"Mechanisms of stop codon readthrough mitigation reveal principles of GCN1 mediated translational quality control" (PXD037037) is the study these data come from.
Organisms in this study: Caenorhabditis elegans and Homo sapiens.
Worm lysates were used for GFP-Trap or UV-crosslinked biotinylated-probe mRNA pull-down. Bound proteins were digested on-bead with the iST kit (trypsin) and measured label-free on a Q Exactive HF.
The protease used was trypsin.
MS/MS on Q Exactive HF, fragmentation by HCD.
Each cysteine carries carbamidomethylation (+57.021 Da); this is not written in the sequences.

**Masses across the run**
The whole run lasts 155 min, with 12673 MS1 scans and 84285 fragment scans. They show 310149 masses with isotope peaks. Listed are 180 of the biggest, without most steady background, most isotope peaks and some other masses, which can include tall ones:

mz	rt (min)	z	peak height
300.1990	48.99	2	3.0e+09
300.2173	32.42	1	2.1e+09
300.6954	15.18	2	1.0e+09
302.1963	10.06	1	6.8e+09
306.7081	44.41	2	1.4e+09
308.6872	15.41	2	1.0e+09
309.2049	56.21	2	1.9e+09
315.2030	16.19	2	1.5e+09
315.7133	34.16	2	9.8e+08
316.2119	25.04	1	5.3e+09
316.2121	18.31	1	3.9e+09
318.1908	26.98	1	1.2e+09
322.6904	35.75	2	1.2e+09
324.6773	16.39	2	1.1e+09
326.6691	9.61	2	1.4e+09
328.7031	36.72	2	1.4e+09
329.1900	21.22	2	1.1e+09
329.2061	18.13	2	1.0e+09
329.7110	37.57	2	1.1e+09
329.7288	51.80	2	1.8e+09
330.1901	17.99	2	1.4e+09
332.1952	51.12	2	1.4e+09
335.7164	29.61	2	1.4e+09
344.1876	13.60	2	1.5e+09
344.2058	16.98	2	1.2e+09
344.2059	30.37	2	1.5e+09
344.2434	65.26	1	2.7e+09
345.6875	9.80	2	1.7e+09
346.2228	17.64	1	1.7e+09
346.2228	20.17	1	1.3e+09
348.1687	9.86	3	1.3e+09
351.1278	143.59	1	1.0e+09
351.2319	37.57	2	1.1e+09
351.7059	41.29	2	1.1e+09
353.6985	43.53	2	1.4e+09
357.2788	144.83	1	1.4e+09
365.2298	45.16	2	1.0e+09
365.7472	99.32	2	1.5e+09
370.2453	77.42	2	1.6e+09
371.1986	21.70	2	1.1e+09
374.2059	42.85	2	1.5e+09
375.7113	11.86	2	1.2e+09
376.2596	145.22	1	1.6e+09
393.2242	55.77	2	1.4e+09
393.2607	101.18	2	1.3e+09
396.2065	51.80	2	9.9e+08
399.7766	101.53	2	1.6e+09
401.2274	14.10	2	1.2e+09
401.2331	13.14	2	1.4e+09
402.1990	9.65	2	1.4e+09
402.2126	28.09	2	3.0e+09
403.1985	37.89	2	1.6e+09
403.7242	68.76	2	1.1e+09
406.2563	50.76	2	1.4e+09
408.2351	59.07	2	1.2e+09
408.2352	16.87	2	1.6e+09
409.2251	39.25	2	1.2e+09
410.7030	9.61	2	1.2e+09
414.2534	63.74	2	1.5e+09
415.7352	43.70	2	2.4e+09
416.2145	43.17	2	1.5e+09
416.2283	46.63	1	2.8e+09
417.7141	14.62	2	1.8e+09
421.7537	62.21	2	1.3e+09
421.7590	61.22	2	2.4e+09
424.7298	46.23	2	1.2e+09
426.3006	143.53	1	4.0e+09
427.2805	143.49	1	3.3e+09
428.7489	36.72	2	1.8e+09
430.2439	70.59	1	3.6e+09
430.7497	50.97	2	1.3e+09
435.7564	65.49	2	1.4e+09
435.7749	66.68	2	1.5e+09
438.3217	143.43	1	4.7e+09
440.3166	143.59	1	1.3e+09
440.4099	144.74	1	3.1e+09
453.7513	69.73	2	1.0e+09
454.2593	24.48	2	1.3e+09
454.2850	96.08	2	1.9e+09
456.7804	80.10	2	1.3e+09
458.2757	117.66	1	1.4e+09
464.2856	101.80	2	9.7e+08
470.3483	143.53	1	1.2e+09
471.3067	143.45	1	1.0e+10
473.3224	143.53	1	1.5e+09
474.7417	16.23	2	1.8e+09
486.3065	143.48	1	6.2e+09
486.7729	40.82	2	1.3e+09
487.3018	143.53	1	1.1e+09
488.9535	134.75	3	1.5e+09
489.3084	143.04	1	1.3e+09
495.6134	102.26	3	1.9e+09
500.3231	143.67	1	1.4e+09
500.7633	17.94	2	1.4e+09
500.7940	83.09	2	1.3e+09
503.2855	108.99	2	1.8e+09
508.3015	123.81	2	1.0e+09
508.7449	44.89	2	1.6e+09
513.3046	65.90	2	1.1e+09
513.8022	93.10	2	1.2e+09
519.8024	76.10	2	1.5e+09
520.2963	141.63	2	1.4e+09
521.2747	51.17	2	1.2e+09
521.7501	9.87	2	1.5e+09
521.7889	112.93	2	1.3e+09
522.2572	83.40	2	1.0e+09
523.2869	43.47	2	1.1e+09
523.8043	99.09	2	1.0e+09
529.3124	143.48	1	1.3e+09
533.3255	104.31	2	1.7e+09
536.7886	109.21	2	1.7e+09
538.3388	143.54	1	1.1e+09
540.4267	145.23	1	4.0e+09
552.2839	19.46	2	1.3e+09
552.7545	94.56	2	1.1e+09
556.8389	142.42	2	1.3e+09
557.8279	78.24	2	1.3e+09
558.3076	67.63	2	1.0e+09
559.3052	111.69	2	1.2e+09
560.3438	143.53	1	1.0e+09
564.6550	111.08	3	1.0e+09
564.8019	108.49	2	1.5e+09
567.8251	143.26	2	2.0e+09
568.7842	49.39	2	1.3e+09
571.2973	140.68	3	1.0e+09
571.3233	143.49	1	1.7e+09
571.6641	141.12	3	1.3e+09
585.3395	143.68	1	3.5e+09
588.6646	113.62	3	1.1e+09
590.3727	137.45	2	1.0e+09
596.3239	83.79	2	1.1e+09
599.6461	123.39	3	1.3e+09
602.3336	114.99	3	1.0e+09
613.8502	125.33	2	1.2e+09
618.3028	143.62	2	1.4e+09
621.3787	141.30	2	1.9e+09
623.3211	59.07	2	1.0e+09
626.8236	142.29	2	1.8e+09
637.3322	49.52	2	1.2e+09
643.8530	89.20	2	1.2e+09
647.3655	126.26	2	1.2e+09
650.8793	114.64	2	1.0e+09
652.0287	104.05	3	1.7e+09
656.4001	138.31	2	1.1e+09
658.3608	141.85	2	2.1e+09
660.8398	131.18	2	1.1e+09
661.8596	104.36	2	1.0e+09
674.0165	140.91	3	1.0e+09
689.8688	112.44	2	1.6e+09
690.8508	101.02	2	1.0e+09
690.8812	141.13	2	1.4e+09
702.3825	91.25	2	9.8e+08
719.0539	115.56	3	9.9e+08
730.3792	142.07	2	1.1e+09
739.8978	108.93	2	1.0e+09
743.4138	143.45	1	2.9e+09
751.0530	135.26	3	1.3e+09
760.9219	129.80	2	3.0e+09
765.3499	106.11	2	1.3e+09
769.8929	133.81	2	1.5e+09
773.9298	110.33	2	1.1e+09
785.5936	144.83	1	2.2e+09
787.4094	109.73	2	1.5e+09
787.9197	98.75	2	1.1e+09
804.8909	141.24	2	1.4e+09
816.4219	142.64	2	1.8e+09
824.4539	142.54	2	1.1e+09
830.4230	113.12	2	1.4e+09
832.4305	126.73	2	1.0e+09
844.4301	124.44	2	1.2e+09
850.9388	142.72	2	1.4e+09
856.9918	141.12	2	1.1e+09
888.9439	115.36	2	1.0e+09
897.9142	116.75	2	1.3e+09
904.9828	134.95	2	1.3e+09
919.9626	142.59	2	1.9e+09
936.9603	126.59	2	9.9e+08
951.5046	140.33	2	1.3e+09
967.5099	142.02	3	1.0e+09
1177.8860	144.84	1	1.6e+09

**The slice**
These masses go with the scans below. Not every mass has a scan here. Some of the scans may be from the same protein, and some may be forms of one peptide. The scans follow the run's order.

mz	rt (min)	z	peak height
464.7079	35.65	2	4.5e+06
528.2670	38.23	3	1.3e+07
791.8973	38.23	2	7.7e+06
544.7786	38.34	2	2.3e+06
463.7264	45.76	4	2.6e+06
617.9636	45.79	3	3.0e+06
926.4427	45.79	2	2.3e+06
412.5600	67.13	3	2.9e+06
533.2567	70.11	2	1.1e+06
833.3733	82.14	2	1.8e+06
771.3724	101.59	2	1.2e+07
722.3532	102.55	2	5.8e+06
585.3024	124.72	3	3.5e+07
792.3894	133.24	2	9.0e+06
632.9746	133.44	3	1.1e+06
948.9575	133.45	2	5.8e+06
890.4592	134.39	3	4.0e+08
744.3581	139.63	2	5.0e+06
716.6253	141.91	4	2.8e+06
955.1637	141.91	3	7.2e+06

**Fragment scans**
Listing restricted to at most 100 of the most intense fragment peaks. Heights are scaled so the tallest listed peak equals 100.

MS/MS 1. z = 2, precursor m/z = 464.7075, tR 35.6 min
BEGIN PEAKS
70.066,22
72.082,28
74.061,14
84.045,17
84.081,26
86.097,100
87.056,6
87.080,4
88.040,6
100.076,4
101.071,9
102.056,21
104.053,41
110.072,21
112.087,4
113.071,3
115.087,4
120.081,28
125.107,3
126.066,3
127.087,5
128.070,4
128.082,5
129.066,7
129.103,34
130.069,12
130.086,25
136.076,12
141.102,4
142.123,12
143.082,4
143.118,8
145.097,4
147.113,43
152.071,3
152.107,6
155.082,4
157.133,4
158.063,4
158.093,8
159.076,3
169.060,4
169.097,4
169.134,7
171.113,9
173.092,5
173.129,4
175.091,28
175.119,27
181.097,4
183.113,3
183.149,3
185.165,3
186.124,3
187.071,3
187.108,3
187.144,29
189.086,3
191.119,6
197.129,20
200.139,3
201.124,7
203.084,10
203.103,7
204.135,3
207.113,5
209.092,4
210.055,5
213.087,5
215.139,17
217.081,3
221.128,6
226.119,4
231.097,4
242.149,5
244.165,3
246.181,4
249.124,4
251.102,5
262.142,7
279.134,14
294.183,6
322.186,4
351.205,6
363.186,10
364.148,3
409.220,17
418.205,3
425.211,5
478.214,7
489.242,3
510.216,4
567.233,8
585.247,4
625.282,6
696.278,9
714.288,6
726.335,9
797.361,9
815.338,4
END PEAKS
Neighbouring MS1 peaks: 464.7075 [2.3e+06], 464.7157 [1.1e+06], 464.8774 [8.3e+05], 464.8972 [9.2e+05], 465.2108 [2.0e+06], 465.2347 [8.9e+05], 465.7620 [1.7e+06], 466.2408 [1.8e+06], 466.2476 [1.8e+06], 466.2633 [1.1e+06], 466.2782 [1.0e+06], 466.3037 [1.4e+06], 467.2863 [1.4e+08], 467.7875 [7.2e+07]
Interpreted peaks: {"y1": 147.113, "y2": 262.142, "y3": 363.186, "y4": 478.214, "y5": 625.282, "y6": 726.335, "y7": 797.361, "b2": 203.084, "y1-H2O": 129.103, "y1-NH3": 130.086, "y4-NH3(2+)": 231.097, "a2": 175.091, "int(TFD)": 364.148, "immonium T": 74.061, "immonium K-NH3": 84.081, "immonium D": 88.040, "immonium M": 104.053, "immonium F": 120.081}
Sequence: MATFDTDK [confident, 99%]
Source protein: Acyl-coenzyme A oxidase acox-1.2 (acox-1.2, O62137)

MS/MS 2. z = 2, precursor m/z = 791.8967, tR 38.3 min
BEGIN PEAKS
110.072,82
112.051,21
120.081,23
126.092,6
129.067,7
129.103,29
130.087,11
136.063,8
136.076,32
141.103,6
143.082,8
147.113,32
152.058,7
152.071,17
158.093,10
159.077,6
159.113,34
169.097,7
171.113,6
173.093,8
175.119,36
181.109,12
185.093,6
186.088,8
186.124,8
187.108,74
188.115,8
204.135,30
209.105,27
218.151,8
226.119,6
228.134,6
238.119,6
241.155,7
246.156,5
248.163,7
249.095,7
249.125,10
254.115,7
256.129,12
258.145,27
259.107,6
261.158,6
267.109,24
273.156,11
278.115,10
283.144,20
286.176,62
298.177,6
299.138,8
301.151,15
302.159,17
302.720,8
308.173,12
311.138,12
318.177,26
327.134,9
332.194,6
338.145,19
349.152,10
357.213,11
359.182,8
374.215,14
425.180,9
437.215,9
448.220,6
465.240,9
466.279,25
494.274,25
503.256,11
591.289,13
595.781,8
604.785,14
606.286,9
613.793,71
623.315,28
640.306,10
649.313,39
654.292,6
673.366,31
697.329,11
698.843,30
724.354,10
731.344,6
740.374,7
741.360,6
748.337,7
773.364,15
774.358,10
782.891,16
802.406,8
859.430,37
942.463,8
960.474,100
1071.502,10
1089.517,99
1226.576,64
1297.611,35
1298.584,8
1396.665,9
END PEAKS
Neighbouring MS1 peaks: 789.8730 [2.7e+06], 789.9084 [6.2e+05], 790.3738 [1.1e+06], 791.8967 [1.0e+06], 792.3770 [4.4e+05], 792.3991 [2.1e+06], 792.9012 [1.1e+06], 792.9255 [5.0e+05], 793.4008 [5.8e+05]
Interpreted peaks: {"y1": 175.119, "y2": 246.156, "y3": 374.215, "y4": 503.256, "y6": 673.366, "y7": 802.406, "y8": 859.430, "y9": 960.474, "y10": 1089.517, "y11": 1226.576, "y11(2+)": 613.793, "y12": 1297.611, "y12(2+)": 649.313, "y13(2+)": 698.843, "b2": 187.108, "b3": 286.176, "b4": 357.213, "b5": 494.274, "b6": 623.315, "y1-NH3": 158.093, "y9-H2O": 942.463, "y10-H2O": 1071.502, "y11-H2O(2+)": 604.785, "y12-H2O(2+)": 640.306, "b2-H2O": 169.097, "a2": 159.113, "a5": 466.279, "p-H2O(2+)": 782.891, "int(TG)": 159.077, "int(VA)": 171.113, "int(AH-CO)": 181.109, "int(AH)": 209.105, "int(HE)": 267.109, "int(VAH)": 308.173, "int(AHE)": 338.145, "int(HETG)": 425.180, "int(VAHE)": 437.215, "immonium H": 110.072}
Sequence: SVVAHETGEGIEQAR [confident, 99%]
Source protein: Acyl-coenzyme A oxidase acox-1.2 (acox-1.2, O62137)

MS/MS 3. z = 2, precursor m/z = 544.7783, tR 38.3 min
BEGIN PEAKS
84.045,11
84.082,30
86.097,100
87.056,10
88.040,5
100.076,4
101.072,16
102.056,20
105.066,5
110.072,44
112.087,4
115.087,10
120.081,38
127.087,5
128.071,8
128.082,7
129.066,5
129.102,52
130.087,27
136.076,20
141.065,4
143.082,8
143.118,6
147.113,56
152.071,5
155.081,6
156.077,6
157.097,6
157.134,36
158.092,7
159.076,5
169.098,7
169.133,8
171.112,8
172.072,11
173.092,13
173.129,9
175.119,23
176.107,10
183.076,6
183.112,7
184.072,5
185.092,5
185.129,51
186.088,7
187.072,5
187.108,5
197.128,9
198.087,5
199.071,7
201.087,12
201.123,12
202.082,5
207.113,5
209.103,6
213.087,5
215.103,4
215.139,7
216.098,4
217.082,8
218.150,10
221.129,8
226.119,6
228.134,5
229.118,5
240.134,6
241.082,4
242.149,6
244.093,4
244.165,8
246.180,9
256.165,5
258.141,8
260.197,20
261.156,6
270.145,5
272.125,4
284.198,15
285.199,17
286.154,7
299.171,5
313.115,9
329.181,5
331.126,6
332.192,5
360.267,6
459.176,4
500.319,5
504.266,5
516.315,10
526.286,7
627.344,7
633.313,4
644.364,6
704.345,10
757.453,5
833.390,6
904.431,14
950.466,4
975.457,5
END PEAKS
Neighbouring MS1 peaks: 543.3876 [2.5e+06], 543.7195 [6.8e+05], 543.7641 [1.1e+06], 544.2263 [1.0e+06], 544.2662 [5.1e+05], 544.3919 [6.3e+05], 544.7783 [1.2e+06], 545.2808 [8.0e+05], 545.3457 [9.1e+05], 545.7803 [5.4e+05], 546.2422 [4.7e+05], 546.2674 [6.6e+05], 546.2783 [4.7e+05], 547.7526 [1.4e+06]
Interpreted peaks: {"y1": 147.113, "y2": 246.180, "y4": 504.266, "y5": 633.313, "y6": 704.345, "y7": 833.390, "y8": 904.431, "y9": 975.457, "b2": 185.129, "b3": 256.165, "y1-H2O": 129.102, "y1-NH3": 130.087, "a2": 157.134, "int(AAE)": 272.125, "int(EAEE)": 459.176, "immonium E-H2O": 84.045, "immonium K-NH3": 84.082, "immonium L/I": 86.097, "immonium E": 102.056}
Sequence: LAAEAEEEVK [confident, 99%]
Source protein: Myosin motor domain-containing protein (spe-15, Q9TZI9)

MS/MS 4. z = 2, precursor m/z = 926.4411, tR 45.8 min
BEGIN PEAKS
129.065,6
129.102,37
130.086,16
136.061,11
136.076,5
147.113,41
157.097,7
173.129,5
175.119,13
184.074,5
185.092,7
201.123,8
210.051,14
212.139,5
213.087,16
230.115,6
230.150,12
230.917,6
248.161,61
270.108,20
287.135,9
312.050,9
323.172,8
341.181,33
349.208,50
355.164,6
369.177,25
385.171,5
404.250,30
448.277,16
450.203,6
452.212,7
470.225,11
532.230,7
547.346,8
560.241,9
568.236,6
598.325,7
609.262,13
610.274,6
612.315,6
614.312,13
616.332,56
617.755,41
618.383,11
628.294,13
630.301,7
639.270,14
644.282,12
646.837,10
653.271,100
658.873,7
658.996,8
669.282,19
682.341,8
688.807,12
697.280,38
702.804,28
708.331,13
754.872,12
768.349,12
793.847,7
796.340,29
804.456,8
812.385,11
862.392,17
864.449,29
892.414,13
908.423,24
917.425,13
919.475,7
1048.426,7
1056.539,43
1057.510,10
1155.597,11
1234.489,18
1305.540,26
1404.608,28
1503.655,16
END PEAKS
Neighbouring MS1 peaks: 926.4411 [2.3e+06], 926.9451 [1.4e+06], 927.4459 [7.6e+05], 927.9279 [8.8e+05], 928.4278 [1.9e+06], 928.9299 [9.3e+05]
Interpreted peaks: {"y1": 147.113, "y2": 248.161, "y3": 349.208, "y4": 448.277, "y5": 547.346, "y6": 618.383, "y8": 804.456, "y9": 919.475, "y10": 1056.539, "y11": 1155.597, "y12(2+)": 646.837, "y14(2+)": 754.872, "y15(2+)": 812.385, "b6": 697.280, "b7": 796.340, "b9": 1048.426, "b10(2+)": 560.241, "b11": 1234.489, "b11(2+)": 617.755, "b12": 1305.540, "b12(2+)": 653.271, "b13": 1404.608, "b13(2+)": 702.804, "b14": 1503.655, "y1-H2O": 129.102, "y1-NH3": 130.086, "y2-H2O": 230.150, "b15-H2O(2+)": 793.847, "a2": 201.123, "a6": 669.282, "a7": 768.349, "p-H2O(2+)": 917.425}
Sequence: LDDSEHVHDADAVVTTK [confident, 99%]
Source protein: E3 ubiquitin ligase rnf-121 (rnf-121, Q09251)

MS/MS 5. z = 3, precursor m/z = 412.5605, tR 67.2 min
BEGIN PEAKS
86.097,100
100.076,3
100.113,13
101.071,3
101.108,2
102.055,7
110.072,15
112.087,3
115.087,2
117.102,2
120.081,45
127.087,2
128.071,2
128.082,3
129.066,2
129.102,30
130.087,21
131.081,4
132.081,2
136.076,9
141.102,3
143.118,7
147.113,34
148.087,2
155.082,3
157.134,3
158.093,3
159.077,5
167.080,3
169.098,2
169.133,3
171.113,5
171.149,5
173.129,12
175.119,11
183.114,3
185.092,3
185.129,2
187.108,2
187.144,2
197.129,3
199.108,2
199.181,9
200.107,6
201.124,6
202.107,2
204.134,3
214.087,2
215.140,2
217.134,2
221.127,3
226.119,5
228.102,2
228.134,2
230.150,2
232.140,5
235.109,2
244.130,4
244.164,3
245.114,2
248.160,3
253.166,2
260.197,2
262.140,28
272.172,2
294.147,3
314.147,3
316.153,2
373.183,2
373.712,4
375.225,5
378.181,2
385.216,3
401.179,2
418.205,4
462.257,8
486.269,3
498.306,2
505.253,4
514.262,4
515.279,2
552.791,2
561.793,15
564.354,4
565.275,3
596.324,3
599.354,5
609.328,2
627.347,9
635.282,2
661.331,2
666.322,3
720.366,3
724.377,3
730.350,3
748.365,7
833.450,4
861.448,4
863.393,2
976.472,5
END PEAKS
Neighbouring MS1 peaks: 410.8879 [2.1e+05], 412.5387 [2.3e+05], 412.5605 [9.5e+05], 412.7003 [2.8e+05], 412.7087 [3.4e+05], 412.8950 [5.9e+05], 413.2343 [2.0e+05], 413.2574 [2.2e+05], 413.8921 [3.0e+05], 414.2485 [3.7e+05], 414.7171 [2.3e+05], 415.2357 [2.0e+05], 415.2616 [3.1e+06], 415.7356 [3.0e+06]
Interpreted peaks: {"y1": 147.113, "y2": 262.140, "y3": 375.225, "y4": 462.257, "y5": 609.328, "y8(2+)": 505.253, "y9(2+)": 561.793, "b4": 498.306, "b5": 627.347, "b7": 861.448, "y1-H2O": 129.102, "y1-NH3": 130.087, "y2-H2O": 244.130, "y2-NH3": 245.114, "y6-H2O": 720.366, "y9-H2O(2+)": 552.791, "a2": 199.181, "a5": 599.354, "a7": 833.450, "int(SI-CO)": 173.129, "int(SI-H2O)": 183.114, "int(SI)": 201.124, "int(FS)": 235.109, "int(SID)": 316.153, "int(RDE)": 401.179, "int(IRDE)": 514.262, "immonium L/I": 86.097, "immonium K": 101.108, "immonium E": 102.055, "immonium R-NH3": 112.087, "immonium F": 120.081}
Sequence: IIRDEFSIDK [confident, 99%]
Source protein: DUF4440 domain-containing protein (C39D10.8, Q95QR7)

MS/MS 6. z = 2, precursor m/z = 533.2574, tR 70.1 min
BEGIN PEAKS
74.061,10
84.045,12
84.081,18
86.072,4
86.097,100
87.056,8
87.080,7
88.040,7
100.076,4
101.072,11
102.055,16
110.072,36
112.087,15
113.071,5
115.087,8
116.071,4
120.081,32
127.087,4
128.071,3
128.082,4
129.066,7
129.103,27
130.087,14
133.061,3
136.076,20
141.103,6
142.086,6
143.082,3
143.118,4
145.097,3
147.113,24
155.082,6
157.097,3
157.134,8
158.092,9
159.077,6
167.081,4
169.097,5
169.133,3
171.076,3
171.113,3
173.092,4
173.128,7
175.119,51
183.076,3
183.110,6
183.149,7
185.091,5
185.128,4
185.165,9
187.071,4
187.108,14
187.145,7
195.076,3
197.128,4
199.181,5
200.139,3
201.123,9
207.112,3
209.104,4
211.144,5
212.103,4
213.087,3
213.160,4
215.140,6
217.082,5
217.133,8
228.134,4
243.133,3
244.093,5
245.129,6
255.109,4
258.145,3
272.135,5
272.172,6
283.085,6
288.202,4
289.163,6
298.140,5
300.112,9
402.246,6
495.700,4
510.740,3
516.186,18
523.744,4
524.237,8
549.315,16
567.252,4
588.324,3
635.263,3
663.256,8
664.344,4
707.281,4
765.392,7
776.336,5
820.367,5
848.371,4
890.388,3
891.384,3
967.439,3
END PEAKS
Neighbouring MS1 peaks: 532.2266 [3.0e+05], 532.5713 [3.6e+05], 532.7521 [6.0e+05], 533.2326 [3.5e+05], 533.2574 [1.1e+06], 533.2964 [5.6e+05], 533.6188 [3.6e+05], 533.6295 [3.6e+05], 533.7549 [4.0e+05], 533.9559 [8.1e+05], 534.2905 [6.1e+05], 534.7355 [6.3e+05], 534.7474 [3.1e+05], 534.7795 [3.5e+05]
Interpreted peaks: nothing assigned
Sequence: unidentified

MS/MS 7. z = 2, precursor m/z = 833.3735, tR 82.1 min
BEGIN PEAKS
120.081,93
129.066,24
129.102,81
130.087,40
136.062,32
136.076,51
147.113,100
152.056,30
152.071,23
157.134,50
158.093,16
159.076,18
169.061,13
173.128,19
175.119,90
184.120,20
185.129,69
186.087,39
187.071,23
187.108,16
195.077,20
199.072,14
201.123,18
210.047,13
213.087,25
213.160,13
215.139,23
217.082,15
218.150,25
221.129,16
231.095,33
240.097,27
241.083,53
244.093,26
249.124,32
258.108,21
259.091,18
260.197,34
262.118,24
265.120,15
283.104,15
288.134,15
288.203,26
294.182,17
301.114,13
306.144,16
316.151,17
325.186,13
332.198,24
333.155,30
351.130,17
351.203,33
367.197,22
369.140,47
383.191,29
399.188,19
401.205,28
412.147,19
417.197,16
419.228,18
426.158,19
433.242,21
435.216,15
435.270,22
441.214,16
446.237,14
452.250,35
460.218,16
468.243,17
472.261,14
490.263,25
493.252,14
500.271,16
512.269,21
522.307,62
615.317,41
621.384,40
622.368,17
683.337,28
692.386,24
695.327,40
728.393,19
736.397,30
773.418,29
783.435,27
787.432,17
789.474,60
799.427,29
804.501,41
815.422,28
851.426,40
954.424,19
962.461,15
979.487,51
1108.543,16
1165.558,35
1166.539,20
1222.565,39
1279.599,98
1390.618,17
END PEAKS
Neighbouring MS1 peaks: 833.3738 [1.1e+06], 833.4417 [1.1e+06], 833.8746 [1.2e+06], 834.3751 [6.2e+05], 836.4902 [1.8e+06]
Interpreted peaks: {"y1": 175.119, "y2": 288.203, "y3": 435.270, "y4": 522.307, "y5": 621.384, "y6": 736.397, "y7": 851.426, "y8": 979.487, "y9": 1108.543, "y10": 1165.558, "y11": 1222.565, "y12": 1279.599, "b2": 259.091, "y1-NH3": 158.093, "y8-NH3": 962.461, "y13-NH3": 1390.618, "y13-H2O(2+)": 695.327, "b2-H2O": 241.083, "b3-H2O": 369.140, "b4-H2O": 426.158, "a2": 231.095, "int(GGE)": 244.093, "int(GGGE)": 301.114, "immonium F": 120.081}
Sequence: EEQGGGEQDDVSFLR [confident, 99%]
Source protein: Ryanodine receptor (unc-68, A0A2C9C3E8)

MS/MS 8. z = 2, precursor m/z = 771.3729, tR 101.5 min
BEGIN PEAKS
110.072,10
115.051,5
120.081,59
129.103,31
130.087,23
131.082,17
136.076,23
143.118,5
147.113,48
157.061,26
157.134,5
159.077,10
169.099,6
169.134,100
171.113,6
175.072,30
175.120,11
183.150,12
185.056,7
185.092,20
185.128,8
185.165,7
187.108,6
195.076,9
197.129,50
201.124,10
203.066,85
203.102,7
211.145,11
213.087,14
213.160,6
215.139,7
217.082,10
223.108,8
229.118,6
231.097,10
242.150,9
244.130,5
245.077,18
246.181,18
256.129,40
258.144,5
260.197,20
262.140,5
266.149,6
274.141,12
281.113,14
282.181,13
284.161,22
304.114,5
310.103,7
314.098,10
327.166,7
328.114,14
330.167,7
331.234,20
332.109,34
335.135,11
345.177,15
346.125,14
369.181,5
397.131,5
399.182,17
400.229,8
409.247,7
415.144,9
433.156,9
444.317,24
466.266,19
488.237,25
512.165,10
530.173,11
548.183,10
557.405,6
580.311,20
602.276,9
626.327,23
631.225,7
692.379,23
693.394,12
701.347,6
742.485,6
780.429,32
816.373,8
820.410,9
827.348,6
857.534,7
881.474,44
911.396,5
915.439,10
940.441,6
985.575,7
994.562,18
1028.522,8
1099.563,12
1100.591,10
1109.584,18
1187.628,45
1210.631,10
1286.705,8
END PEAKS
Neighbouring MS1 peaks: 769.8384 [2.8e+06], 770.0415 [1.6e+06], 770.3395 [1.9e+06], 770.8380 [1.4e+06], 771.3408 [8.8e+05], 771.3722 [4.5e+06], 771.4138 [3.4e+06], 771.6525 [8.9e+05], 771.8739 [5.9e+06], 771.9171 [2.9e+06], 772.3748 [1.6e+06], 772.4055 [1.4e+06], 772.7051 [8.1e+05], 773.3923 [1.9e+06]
Interpreted peaks: {"y1": 147.113, "y2": 246.181, "y3": 409.247, "y4": 466.266, "y5": 580.311, "y6": 693.394, "y7": 780.429, "y8": 881.474, "y9": 994.562, "y10": 1109.584, "y11": 1210.631, "b2": 203.066, "b3": 332.109, "b4": 433.156, "b5": 548.183, "y1-H2O": 129.103, "y1-NH3": 130.087, "b2-H2O": 185.056, "b3-H2O": 314.098, "b4-H2O": 415.144, "b5-H2O": 530.173, "a2": 175.072, "a3": 304.114, "int(DET-H2O)": 328.114, "int(TDL)": 330.167, "int(NGY)": 335.135, "int(DET)": 346.125, "immonium Y": 136.076}
Sequence: SDETDLTSLNGYVK [confident, 99%]
Source protein: Acyl-coenzyme A oxidase acox-1.2 (acox-1.2, O62137)
Likely interfering peptide: TTAAVALVDVNPEDK [z=2] - b2 203.102, y2 262.140, b3 274.141, b4 345.177, y4 488.237, y5 602.276, y6 701.347, y7 816.373, y8 915.439, y9 1028.522, y10 1099.563

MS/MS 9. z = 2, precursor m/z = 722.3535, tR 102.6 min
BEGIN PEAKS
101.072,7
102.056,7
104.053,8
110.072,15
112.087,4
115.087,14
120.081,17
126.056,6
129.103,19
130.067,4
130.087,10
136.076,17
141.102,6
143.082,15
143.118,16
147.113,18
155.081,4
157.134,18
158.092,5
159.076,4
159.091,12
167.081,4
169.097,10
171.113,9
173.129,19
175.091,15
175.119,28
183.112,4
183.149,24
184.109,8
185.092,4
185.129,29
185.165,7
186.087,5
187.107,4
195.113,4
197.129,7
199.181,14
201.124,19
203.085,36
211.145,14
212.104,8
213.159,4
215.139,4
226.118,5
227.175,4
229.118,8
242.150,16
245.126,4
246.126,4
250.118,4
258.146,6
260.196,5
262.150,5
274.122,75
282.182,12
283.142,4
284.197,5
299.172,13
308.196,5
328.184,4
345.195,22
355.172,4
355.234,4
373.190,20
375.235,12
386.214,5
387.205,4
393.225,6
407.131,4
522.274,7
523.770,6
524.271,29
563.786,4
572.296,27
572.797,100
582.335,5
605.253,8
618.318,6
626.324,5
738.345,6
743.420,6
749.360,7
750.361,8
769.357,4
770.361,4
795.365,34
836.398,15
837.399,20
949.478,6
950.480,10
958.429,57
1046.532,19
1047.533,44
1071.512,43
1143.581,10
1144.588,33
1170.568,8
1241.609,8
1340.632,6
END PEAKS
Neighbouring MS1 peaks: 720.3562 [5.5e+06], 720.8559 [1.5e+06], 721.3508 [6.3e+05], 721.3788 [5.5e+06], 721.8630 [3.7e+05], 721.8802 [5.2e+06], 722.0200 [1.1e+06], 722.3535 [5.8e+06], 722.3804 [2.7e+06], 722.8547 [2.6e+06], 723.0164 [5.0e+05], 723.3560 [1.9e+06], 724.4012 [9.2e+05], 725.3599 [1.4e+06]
Interpreted peaks: {"y1": 175.119, "y3": 393.225, "y6": 738.345, "y7": 795.365, "y8": 958.429, "y9": 1071.512, "y11": 1241.609, "b2": 203.085, "b3": 274.122, "b4": 373.190, "y1-NH3": 158.092, "a2": 175.091, "a3": 246.126, "a4": 345.195, "int(AAV)": 242.150, "int(AVI)": 284.197, "int(AAVI)": 355.234, "immonium E": 102.056, "immonium M": 104.053, "immonium R-NH3": 112.087, "immonium F": 120.081, "immonium Y": 136.076}
Sequence: MAAVIYGSEEFAR [confident, 99%]
Source protein: Acyl-coenzyme A oxidase acox-1.2 (acox-1.2, O62137)

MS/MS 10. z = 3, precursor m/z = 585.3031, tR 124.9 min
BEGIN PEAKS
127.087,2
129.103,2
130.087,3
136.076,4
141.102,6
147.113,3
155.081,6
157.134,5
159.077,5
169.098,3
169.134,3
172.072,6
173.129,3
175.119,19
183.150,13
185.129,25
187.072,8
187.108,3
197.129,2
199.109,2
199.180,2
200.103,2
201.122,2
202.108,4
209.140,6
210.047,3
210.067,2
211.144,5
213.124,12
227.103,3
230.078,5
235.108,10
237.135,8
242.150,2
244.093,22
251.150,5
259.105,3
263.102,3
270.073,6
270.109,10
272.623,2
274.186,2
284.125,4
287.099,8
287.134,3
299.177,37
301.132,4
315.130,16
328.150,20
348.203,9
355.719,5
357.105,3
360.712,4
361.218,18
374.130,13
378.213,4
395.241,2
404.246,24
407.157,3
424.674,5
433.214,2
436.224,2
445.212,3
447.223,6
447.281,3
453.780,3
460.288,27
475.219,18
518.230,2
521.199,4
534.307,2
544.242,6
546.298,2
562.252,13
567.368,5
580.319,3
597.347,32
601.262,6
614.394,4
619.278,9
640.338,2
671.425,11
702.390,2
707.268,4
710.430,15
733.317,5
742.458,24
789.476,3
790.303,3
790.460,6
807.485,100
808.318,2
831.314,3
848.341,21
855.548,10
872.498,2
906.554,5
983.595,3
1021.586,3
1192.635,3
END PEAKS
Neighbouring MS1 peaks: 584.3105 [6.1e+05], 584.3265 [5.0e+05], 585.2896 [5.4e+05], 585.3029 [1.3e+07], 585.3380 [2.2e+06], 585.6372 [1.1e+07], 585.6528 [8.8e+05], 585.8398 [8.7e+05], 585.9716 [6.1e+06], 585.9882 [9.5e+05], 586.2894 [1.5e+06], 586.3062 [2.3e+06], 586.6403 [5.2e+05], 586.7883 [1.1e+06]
Interpreted peaks: nothing assigned
Sequence: unknown

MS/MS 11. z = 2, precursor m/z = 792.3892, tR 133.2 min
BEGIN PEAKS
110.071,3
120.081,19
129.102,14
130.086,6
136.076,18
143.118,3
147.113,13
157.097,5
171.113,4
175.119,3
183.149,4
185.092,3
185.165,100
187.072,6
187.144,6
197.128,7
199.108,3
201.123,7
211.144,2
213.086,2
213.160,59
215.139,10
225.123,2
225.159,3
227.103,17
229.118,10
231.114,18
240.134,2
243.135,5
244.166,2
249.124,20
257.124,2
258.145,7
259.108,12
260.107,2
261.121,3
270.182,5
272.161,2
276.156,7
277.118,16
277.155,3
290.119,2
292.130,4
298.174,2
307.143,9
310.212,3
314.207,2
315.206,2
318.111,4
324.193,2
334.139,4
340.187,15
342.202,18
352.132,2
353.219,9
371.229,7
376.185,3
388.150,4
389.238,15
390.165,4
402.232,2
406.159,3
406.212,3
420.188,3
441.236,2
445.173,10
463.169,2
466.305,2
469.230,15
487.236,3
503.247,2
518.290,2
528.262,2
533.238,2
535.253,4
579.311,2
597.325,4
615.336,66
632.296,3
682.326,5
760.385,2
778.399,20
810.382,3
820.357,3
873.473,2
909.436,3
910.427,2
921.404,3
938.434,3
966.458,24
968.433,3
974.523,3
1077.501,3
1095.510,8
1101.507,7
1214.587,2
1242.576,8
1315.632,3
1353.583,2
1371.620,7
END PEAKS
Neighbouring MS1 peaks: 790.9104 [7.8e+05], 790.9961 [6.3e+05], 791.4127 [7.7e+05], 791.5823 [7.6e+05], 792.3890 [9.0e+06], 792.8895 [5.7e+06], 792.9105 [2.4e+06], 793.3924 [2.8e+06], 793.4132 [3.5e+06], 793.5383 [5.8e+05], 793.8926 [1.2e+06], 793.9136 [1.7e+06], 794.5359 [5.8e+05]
Interpreted peaks: {"y1": 147.113, "y2": 276.156, "y3": 389.238, "y4": 518.290, "y5": 615.336, "y6": 778.399, "y7": 909.436, "y8": 966.458, "y9": 1095.510, "y10": 1242.576, "y11": 1371.620, "b2": 213.160, "b3": 342.202, "y1-H2O": 129.102, "y1-NH3": 130.086, "y2-H2O": 258.145, "y3-H2O": 371.229, "y5-H2O": 597.325, "y6-H2O": 760.385, "y9-H2O": 1077.501, "y11-H2O": 1353.583, "b3-H2O": 324.193, "a2": 185.165, "a3": 314.207, "int(EG)": 187.072, "int(PE-CO)": 199.108, "int(VE-CO)": 201.123, "int(EL-CO)": 215.139, "int(EL-H2O)": 225.123, "int(PE)": 227.103, "int(VE)": 229.118, "int(EL)": 243.135, "int(EF-CO)": 249.124, "int(EF-H2O)": 259.108, "int(YP)": 261.121, "int(EF)": 277.118, "int(EGM)": 318.111, "int(FEG)": 334.139, "int(PEL)": 340.187, "int(GMY)": 352.132, "int(VEF)": 376.185, "int(EFE-H2O)": 388.150, "int(YPE)": 390.165, "int(EFE)": 406.159, "int(PELE)": 469.230, "int(YPEL)": 503.247, "immonium F": 120.081, "immonium Y": 136.076}
Sequence: LVEFEGMYPELEK [confident, 99%]
Source protein: Guanosine-3',5'-bis(diphosphate) 3'-pyrophosphohydrolase MESH1 (CELE_ZK909.3, O18307)
Likely interfering peptide: GVITLYQQFEVCK [z=2] - b2 157.097, b3 270.182, y2 307.143, y3 406.212, y4 535.253, y5 682.326, y6 810.382, y8 1101.507, y9 1214.587, y10 1315.632

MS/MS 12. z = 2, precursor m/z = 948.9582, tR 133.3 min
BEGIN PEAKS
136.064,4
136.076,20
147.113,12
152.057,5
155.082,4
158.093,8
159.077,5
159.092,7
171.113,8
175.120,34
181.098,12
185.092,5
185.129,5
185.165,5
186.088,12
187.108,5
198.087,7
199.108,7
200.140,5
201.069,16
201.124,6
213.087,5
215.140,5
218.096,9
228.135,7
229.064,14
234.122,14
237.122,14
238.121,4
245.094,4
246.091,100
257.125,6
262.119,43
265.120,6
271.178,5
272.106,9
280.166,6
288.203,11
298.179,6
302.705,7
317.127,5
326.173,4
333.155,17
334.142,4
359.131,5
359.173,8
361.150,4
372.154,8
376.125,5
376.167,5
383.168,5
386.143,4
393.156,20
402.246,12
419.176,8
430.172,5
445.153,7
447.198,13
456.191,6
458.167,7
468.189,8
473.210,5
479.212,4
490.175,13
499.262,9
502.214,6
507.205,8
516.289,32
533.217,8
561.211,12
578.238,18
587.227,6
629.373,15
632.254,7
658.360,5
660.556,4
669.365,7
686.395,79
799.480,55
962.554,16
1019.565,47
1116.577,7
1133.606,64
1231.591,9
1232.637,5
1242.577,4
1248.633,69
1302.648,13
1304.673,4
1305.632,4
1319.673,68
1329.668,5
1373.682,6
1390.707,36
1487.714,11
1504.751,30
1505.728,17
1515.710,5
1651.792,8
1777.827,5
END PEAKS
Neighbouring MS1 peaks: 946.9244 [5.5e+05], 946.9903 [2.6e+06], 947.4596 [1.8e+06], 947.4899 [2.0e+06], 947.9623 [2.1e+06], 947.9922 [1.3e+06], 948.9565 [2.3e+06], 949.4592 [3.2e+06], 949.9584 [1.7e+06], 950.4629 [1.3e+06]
Interpreted peaks: {"y1": 175.120, "y2": 288.203, "y3": 402.246, "y4": 516.289, "y5": 629.373, "y6": 686.395, "y7": 799.480, "y9": 1019.565, "y10": 1133.606, "y11": 1248.633, "y12": 1319.673, "y13": 1390.707, "y14": 1504.751, "b2": 246.091, "b3": 393.156, "b4": 507.205, "b5": 578.238, "y1-NH3": 158.093, "y2-NH3": 271.178, "y4-NH3": 499.262, "y6-NH3": 669.365, "y10-NH3": 1116.577, "y12-NH3": 1302.648, "y13-NH3": 1373.682, "y14-NH3": 1487.714, "b2-NH3": 229.064, "b4-NH3": 490.175, "b5-NH3": 561.211, "b6-NH3": 632.254, "a2": 218.096, "int(LG)": 171.113, "int(NA)": 186.088, "int(LN-CO)": 200.140, "int(LN)": 228.135, "int(NF-CO)": 234.122, "int(NAA)": 257.125, "int(NF)": 262.119, "int(FNA)": 333.155, "int(NAAD)": 372.154, "int(NFNA)": 447.198, "immonium Y": 136.076}
Sequence: MNFNAADNGYLGLNNLR [confident, 99%]
Source protein: Acyl-coenzyme A oxidase acox-1.2 (acox-1.2, O62137)

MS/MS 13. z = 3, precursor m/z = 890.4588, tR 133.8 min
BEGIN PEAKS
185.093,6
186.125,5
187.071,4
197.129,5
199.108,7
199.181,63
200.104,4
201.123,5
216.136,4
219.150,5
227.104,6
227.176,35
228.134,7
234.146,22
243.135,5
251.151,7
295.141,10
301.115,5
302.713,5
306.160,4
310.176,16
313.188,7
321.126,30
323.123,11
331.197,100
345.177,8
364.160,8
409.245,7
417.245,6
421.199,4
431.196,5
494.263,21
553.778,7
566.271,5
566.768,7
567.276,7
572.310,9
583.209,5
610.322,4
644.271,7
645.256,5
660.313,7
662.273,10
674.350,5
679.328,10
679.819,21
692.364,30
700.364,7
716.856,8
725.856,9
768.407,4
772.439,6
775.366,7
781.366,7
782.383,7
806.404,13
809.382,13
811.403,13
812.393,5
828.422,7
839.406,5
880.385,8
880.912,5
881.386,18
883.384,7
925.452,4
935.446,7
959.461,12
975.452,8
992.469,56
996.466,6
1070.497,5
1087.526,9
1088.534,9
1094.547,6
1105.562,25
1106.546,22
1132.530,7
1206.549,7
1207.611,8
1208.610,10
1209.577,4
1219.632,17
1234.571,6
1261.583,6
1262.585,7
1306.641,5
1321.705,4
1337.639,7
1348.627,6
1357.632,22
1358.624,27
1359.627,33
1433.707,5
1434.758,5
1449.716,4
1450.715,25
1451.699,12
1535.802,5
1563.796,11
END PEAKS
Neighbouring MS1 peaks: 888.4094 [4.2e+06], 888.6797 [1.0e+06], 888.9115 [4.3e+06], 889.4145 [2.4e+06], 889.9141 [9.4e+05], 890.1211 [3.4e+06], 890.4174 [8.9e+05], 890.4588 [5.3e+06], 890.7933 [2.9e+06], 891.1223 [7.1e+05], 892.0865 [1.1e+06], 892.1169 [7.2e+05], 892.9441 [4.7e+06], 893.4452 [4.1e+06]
Interpreted peaks: {"y2": 234.146, "y3": 331.197, "y4": 494.263, "y6": 692.364, "y7": 806.404, "y8": 935.446, "y9": 992.469, "y10": 1105.562, "y14": 1449.716, "b2": 227.176, "b7": 809.382, "b10": 1106.546, "b10(2+)": 553.778, "b11": 1219.632, "b11(2+)": 610.322, "b12": 1306.641, "b14": 1450.715, "b14(2+)": 725.856, "b15": 1563.796, "y2-H2O": 216.136, "y3-H2O": 313.188, "y6-H2O": 674.350, "y10-H2O": 1087.526, "b5-H2O": 567.276, "b9-H2O": 975.452, "b10-H2O": 1088.534, "b14-NH3": 1433.707, "b14-H2O(2+)": 716.856, "b23-NH3(2+)": 1209.577, "a2": 199.181, "a15": 1535.802, "int(PS)": 185.093, "int(GE)": 187.071, "int(PT)": 199.108, "int(SL)": 201.123, "int(LE)": 243.135, "int(GEN)": 301.115, "int(LSSG)": 345.177}
Sequence: LLENDSHPSLLSSGLLGENPTYPSK picked at isotope +1 [confident, 99%]
Source protein: Ryanodine receptor (unc-68, A0A2C9C3E8)

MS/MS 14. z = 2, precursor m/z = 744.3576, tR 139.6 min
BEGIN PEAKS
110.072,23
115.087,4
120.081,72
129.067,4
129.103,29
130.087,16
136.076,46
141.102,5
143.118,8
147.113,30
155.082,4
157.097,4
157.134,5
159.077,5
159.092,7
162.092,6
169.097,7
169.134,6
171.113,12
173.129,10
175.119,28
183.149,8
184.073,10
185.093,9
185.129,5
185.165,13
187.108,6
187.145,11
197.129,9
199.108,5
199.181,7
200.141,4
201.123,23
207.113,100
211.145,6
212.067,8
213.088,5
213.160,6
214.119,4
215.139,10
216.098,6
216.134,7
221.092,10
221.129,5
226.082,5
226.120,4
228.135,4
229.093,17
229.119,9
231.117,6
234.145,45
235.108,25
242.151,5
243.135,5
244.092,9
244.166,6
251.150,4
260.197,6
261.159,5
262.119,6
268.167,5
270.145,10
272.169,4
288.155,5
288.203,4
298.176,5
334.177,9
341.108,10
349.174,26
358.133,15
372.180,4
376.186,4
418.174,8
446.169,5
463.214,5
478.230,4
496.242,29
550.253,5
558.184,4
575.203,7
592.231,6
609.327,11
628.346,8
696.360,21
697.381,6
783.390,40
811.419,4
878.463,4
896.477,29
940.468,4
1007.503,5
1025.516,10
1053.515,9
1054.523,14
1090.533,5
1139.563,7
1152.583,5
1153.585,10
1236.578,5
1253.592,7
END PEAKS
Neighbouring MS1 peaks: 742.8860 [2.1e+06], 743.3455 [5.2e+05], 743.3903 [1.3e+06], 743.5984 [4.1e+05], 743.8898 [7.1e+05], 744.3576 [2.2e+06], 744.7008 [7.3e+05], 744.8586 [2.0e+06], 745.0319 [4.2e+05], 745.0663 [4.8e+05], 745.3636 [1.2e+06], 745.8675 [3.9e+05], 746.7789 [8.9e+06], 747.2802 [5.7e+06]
Interpreted peaks: {"y1": 147.113, "y2": 234.145, "y3": 349.174, "y4": 496.242, "y5": 609.327, "y6": 696.360, "y7": 783.390, "y8": 896.477, "y9": 1025.516, "y10": 1139.563, "y11": 1253.592, "b2": 235.108, "b5": 592.231, "y1-H2O": 129.103, "y1-NH3": 130.087, "y2-H2O": 216.134, "y4-H2O": 478.230, "y8-H2O": 878.463, "y9-H2O": 1007.503, "y11-NH3": 1236.578, "b4-NH3": 446.169, "b5-NH3": 575.203, "a2": 207.113, "int(LS-CO)": 173.129, "int(LS)": 201.123, "int(EL-CO)": 215.139, "int(NE-CO)": 216.098, "int(NE-H2O)": 226.082, "int(NN)": 229.093, "int(EL)": 243.135, "int(NE)": 244.092, "int(LF)": 261.159, "int(FN)": 262.119, "int(LSS-H2O)": 270.145, "int(LSS)": 288.155, "int(NNE)": 358.133, "int(LFD)": 376.186, "immonium F": 120.081}
Sequence: SFNNELSSLFDSK [confident, 99%]
Source protein: CID domain-containing protein (nrd-1, O01864)

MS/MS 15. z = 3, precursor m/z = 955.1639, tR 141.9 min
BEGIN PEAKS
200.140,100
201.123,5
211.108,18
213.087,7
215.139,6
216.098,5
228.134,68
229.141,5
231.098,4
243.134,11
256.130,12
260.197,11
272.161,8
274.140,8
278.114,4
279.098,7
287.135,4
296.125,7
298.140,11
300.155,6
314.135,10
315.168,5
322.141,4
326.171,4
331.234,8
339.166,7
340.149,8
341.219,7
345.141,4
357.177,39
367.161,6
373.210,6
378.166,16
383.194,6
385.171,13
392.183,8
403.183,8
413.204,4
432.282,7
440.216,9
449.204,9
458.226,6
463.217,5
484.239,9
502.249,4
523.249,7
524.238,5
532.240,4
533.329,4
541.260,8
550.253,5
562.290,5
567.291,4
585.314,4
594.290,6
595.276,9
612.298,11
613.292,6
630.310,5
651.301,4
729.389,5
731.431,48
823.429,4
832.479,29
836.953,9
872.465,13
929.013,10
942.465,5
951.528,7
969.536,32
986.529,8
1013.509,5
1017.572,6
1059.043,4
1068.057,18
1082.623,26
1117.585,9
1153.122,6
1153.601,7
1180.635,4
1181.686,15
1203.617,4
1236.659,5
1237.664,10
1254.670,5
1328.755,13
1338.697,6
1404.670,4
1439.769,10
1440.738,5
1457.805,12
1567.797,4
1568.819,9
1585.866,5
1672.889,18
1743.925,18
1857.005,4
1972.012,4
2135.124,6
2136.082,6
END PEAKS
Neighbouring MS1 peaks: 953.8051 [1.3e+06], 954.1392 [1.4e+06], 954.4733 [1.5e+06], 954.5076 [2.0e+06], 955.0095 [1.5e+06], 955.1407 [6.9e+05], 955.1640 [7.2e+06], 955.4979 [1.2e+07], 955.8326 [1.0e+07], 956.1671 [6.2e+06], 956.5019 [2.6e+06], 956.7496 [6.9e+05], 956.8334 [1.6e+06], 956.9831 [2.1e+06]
Interpreted peaks: {"y2": 260.197, "y3": 331.234, "y4": 432.282, "y5": 533.329, "y7": 731.431, "y8": 832.479, "y9": 969.536, "y10": 1082.623, "y11": 1181.686, "y12": 1328.755, "y13": 1457.805, "y14": 1585.866, "y15": 1672.889, "y15(2+)": 836.953, "y16": 1743.925, "y16(2+)": 872.465, "y17": 1857.005, "y17(2+)": 929.013, "y18": 1972.012, "y18(2+)": 986.529, "y19": 2135.124, "y19(2+)": 1068.057, "y20(2+)": 1117.585, "y21(2+)": 1153.122, "y22(2+)": 1203.617, "b2": 228.134, "b3": 357.177, "b4": 458.226, "b6": 630.310, "b7": 729.389, "y9-H2O": 951.528, "y13-H2O": 1439.769, "y14-NH3": 1568.819, "y19-H2O(2+)": 1059.043, "b2-NH3": 211.108, "b3-H2O": 339.166, "b3-NH3": 340.149, "b4-H2O": 440.216, "b5-H2O": 541.260, "b6-H2O": 612.298, "b6-NH3": 613.292, "a2": 200.140, "int(ET-H2O)": 213.087, "int(LE-CO)": 215.139, "int(SQ)": 216.098, "int(ET)": 231.098, "int(LE)": 243.134, "int(TTA-H2O)": 256.130, "int(TAV)": 272.161, "int(TTA)": 274.140, "int(YD)": 279.098, "int(ASQ)": 287.135, "int(DIA)": 300.155, "int(SQE)": 345.141, "int(TTAV)": 373.210, "int(VYD)": 378.166, "int(YDI)": 392.183, "int(ETTA)": 403.183, "int(AVYD)": 449.204, "int(YDIA)": 463.217}
Sequence: NLETTAVYDIASQEFVLHTPTTTALK [confident, 99%]
Source protein: Acyl-coenzyme A oxidase acox-1.2 (acox-1.2, O62137)

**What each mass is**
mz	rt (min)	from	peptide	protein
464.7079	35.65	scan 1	MATFDTDK	acox-1.2
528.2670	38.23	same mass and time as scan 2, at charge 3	SVVAHETGEGIEQAR	acox-1.2
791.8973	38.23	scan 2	SVVAHETGEGIEQAR	acox-1.2
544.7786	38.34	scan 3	LAAEAEEEVK	spe-15
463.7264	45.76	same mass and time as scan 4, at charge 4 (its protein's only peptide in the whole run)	LDDSEHVHDADAVVTTK	rnf-121 (rests on one peptide)
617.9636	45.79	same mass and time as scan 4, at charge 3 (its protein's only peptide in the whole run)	LDDSEHVHDADAVVTTK	rnf-121 (rests on one peptide)
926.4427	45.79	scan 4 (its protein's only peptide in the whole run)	LDDSEHVHDADAVVTTK	rnf-121 (rests on one peptide)
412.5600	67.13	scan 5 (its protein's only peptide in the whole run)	IIRDEFSIDK	C39D10.8 (rests on one peptide)
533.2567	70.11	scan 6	unlabelled	-
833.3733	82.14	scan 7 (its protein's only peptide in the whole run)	EEQGGGEQDDVSFLR	unc-68 (rests on one peptide)
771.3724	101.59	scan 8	SDETDLTSLNGYVK	acox-1.2
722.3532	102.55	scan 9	MAAVIYGSEEFAR	acox-1.2
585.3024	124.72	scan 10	unlabelled	-
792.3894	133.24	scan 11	LVEFEGMYPELEK	Guanosine-3',5'-bis(diphosphate) 3'-pyrophosphohydrolase MESH1 (O18307)
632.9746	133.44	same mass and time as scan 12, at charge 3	MNFNAADNGYLGLNNLR	acox-1.2
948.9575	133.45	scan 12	MNFNAADNGYLGLNNLR	acox-1.2
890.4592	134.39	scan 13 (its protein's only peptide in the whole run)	LLENDSHPSLLSSGLLGENPTYPSK picked at isotope +1	unc-68 (rests on one peptide)
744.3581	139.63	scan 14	SFNNELSSLFDSK	nrd-1
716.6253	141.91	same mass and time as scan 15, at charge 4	NLETTAVYDIASQEFVLHTPTTTALK	acox-1.2
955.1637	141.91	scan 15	NLETTAVYDIASQEFVLHTPTTTALK	acox-1.2

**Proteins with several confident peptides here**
- Scans 1, 2, 8, 9, 12 and 15: 6 peptides of Acyl-coenzyme A oxidase acox-1.2 (acox-1.2, O62137). These scans cover residues 20-40, 160-185, 241-257, 390-404 and 472-485 of its 661 residues.
- Scans 7 and 13: 2 peptides of Ryanodine receptor (unc-68, A0A2C9C3E8). These scans cover residues 5-19 and 2490-2514 of its 5202 residues.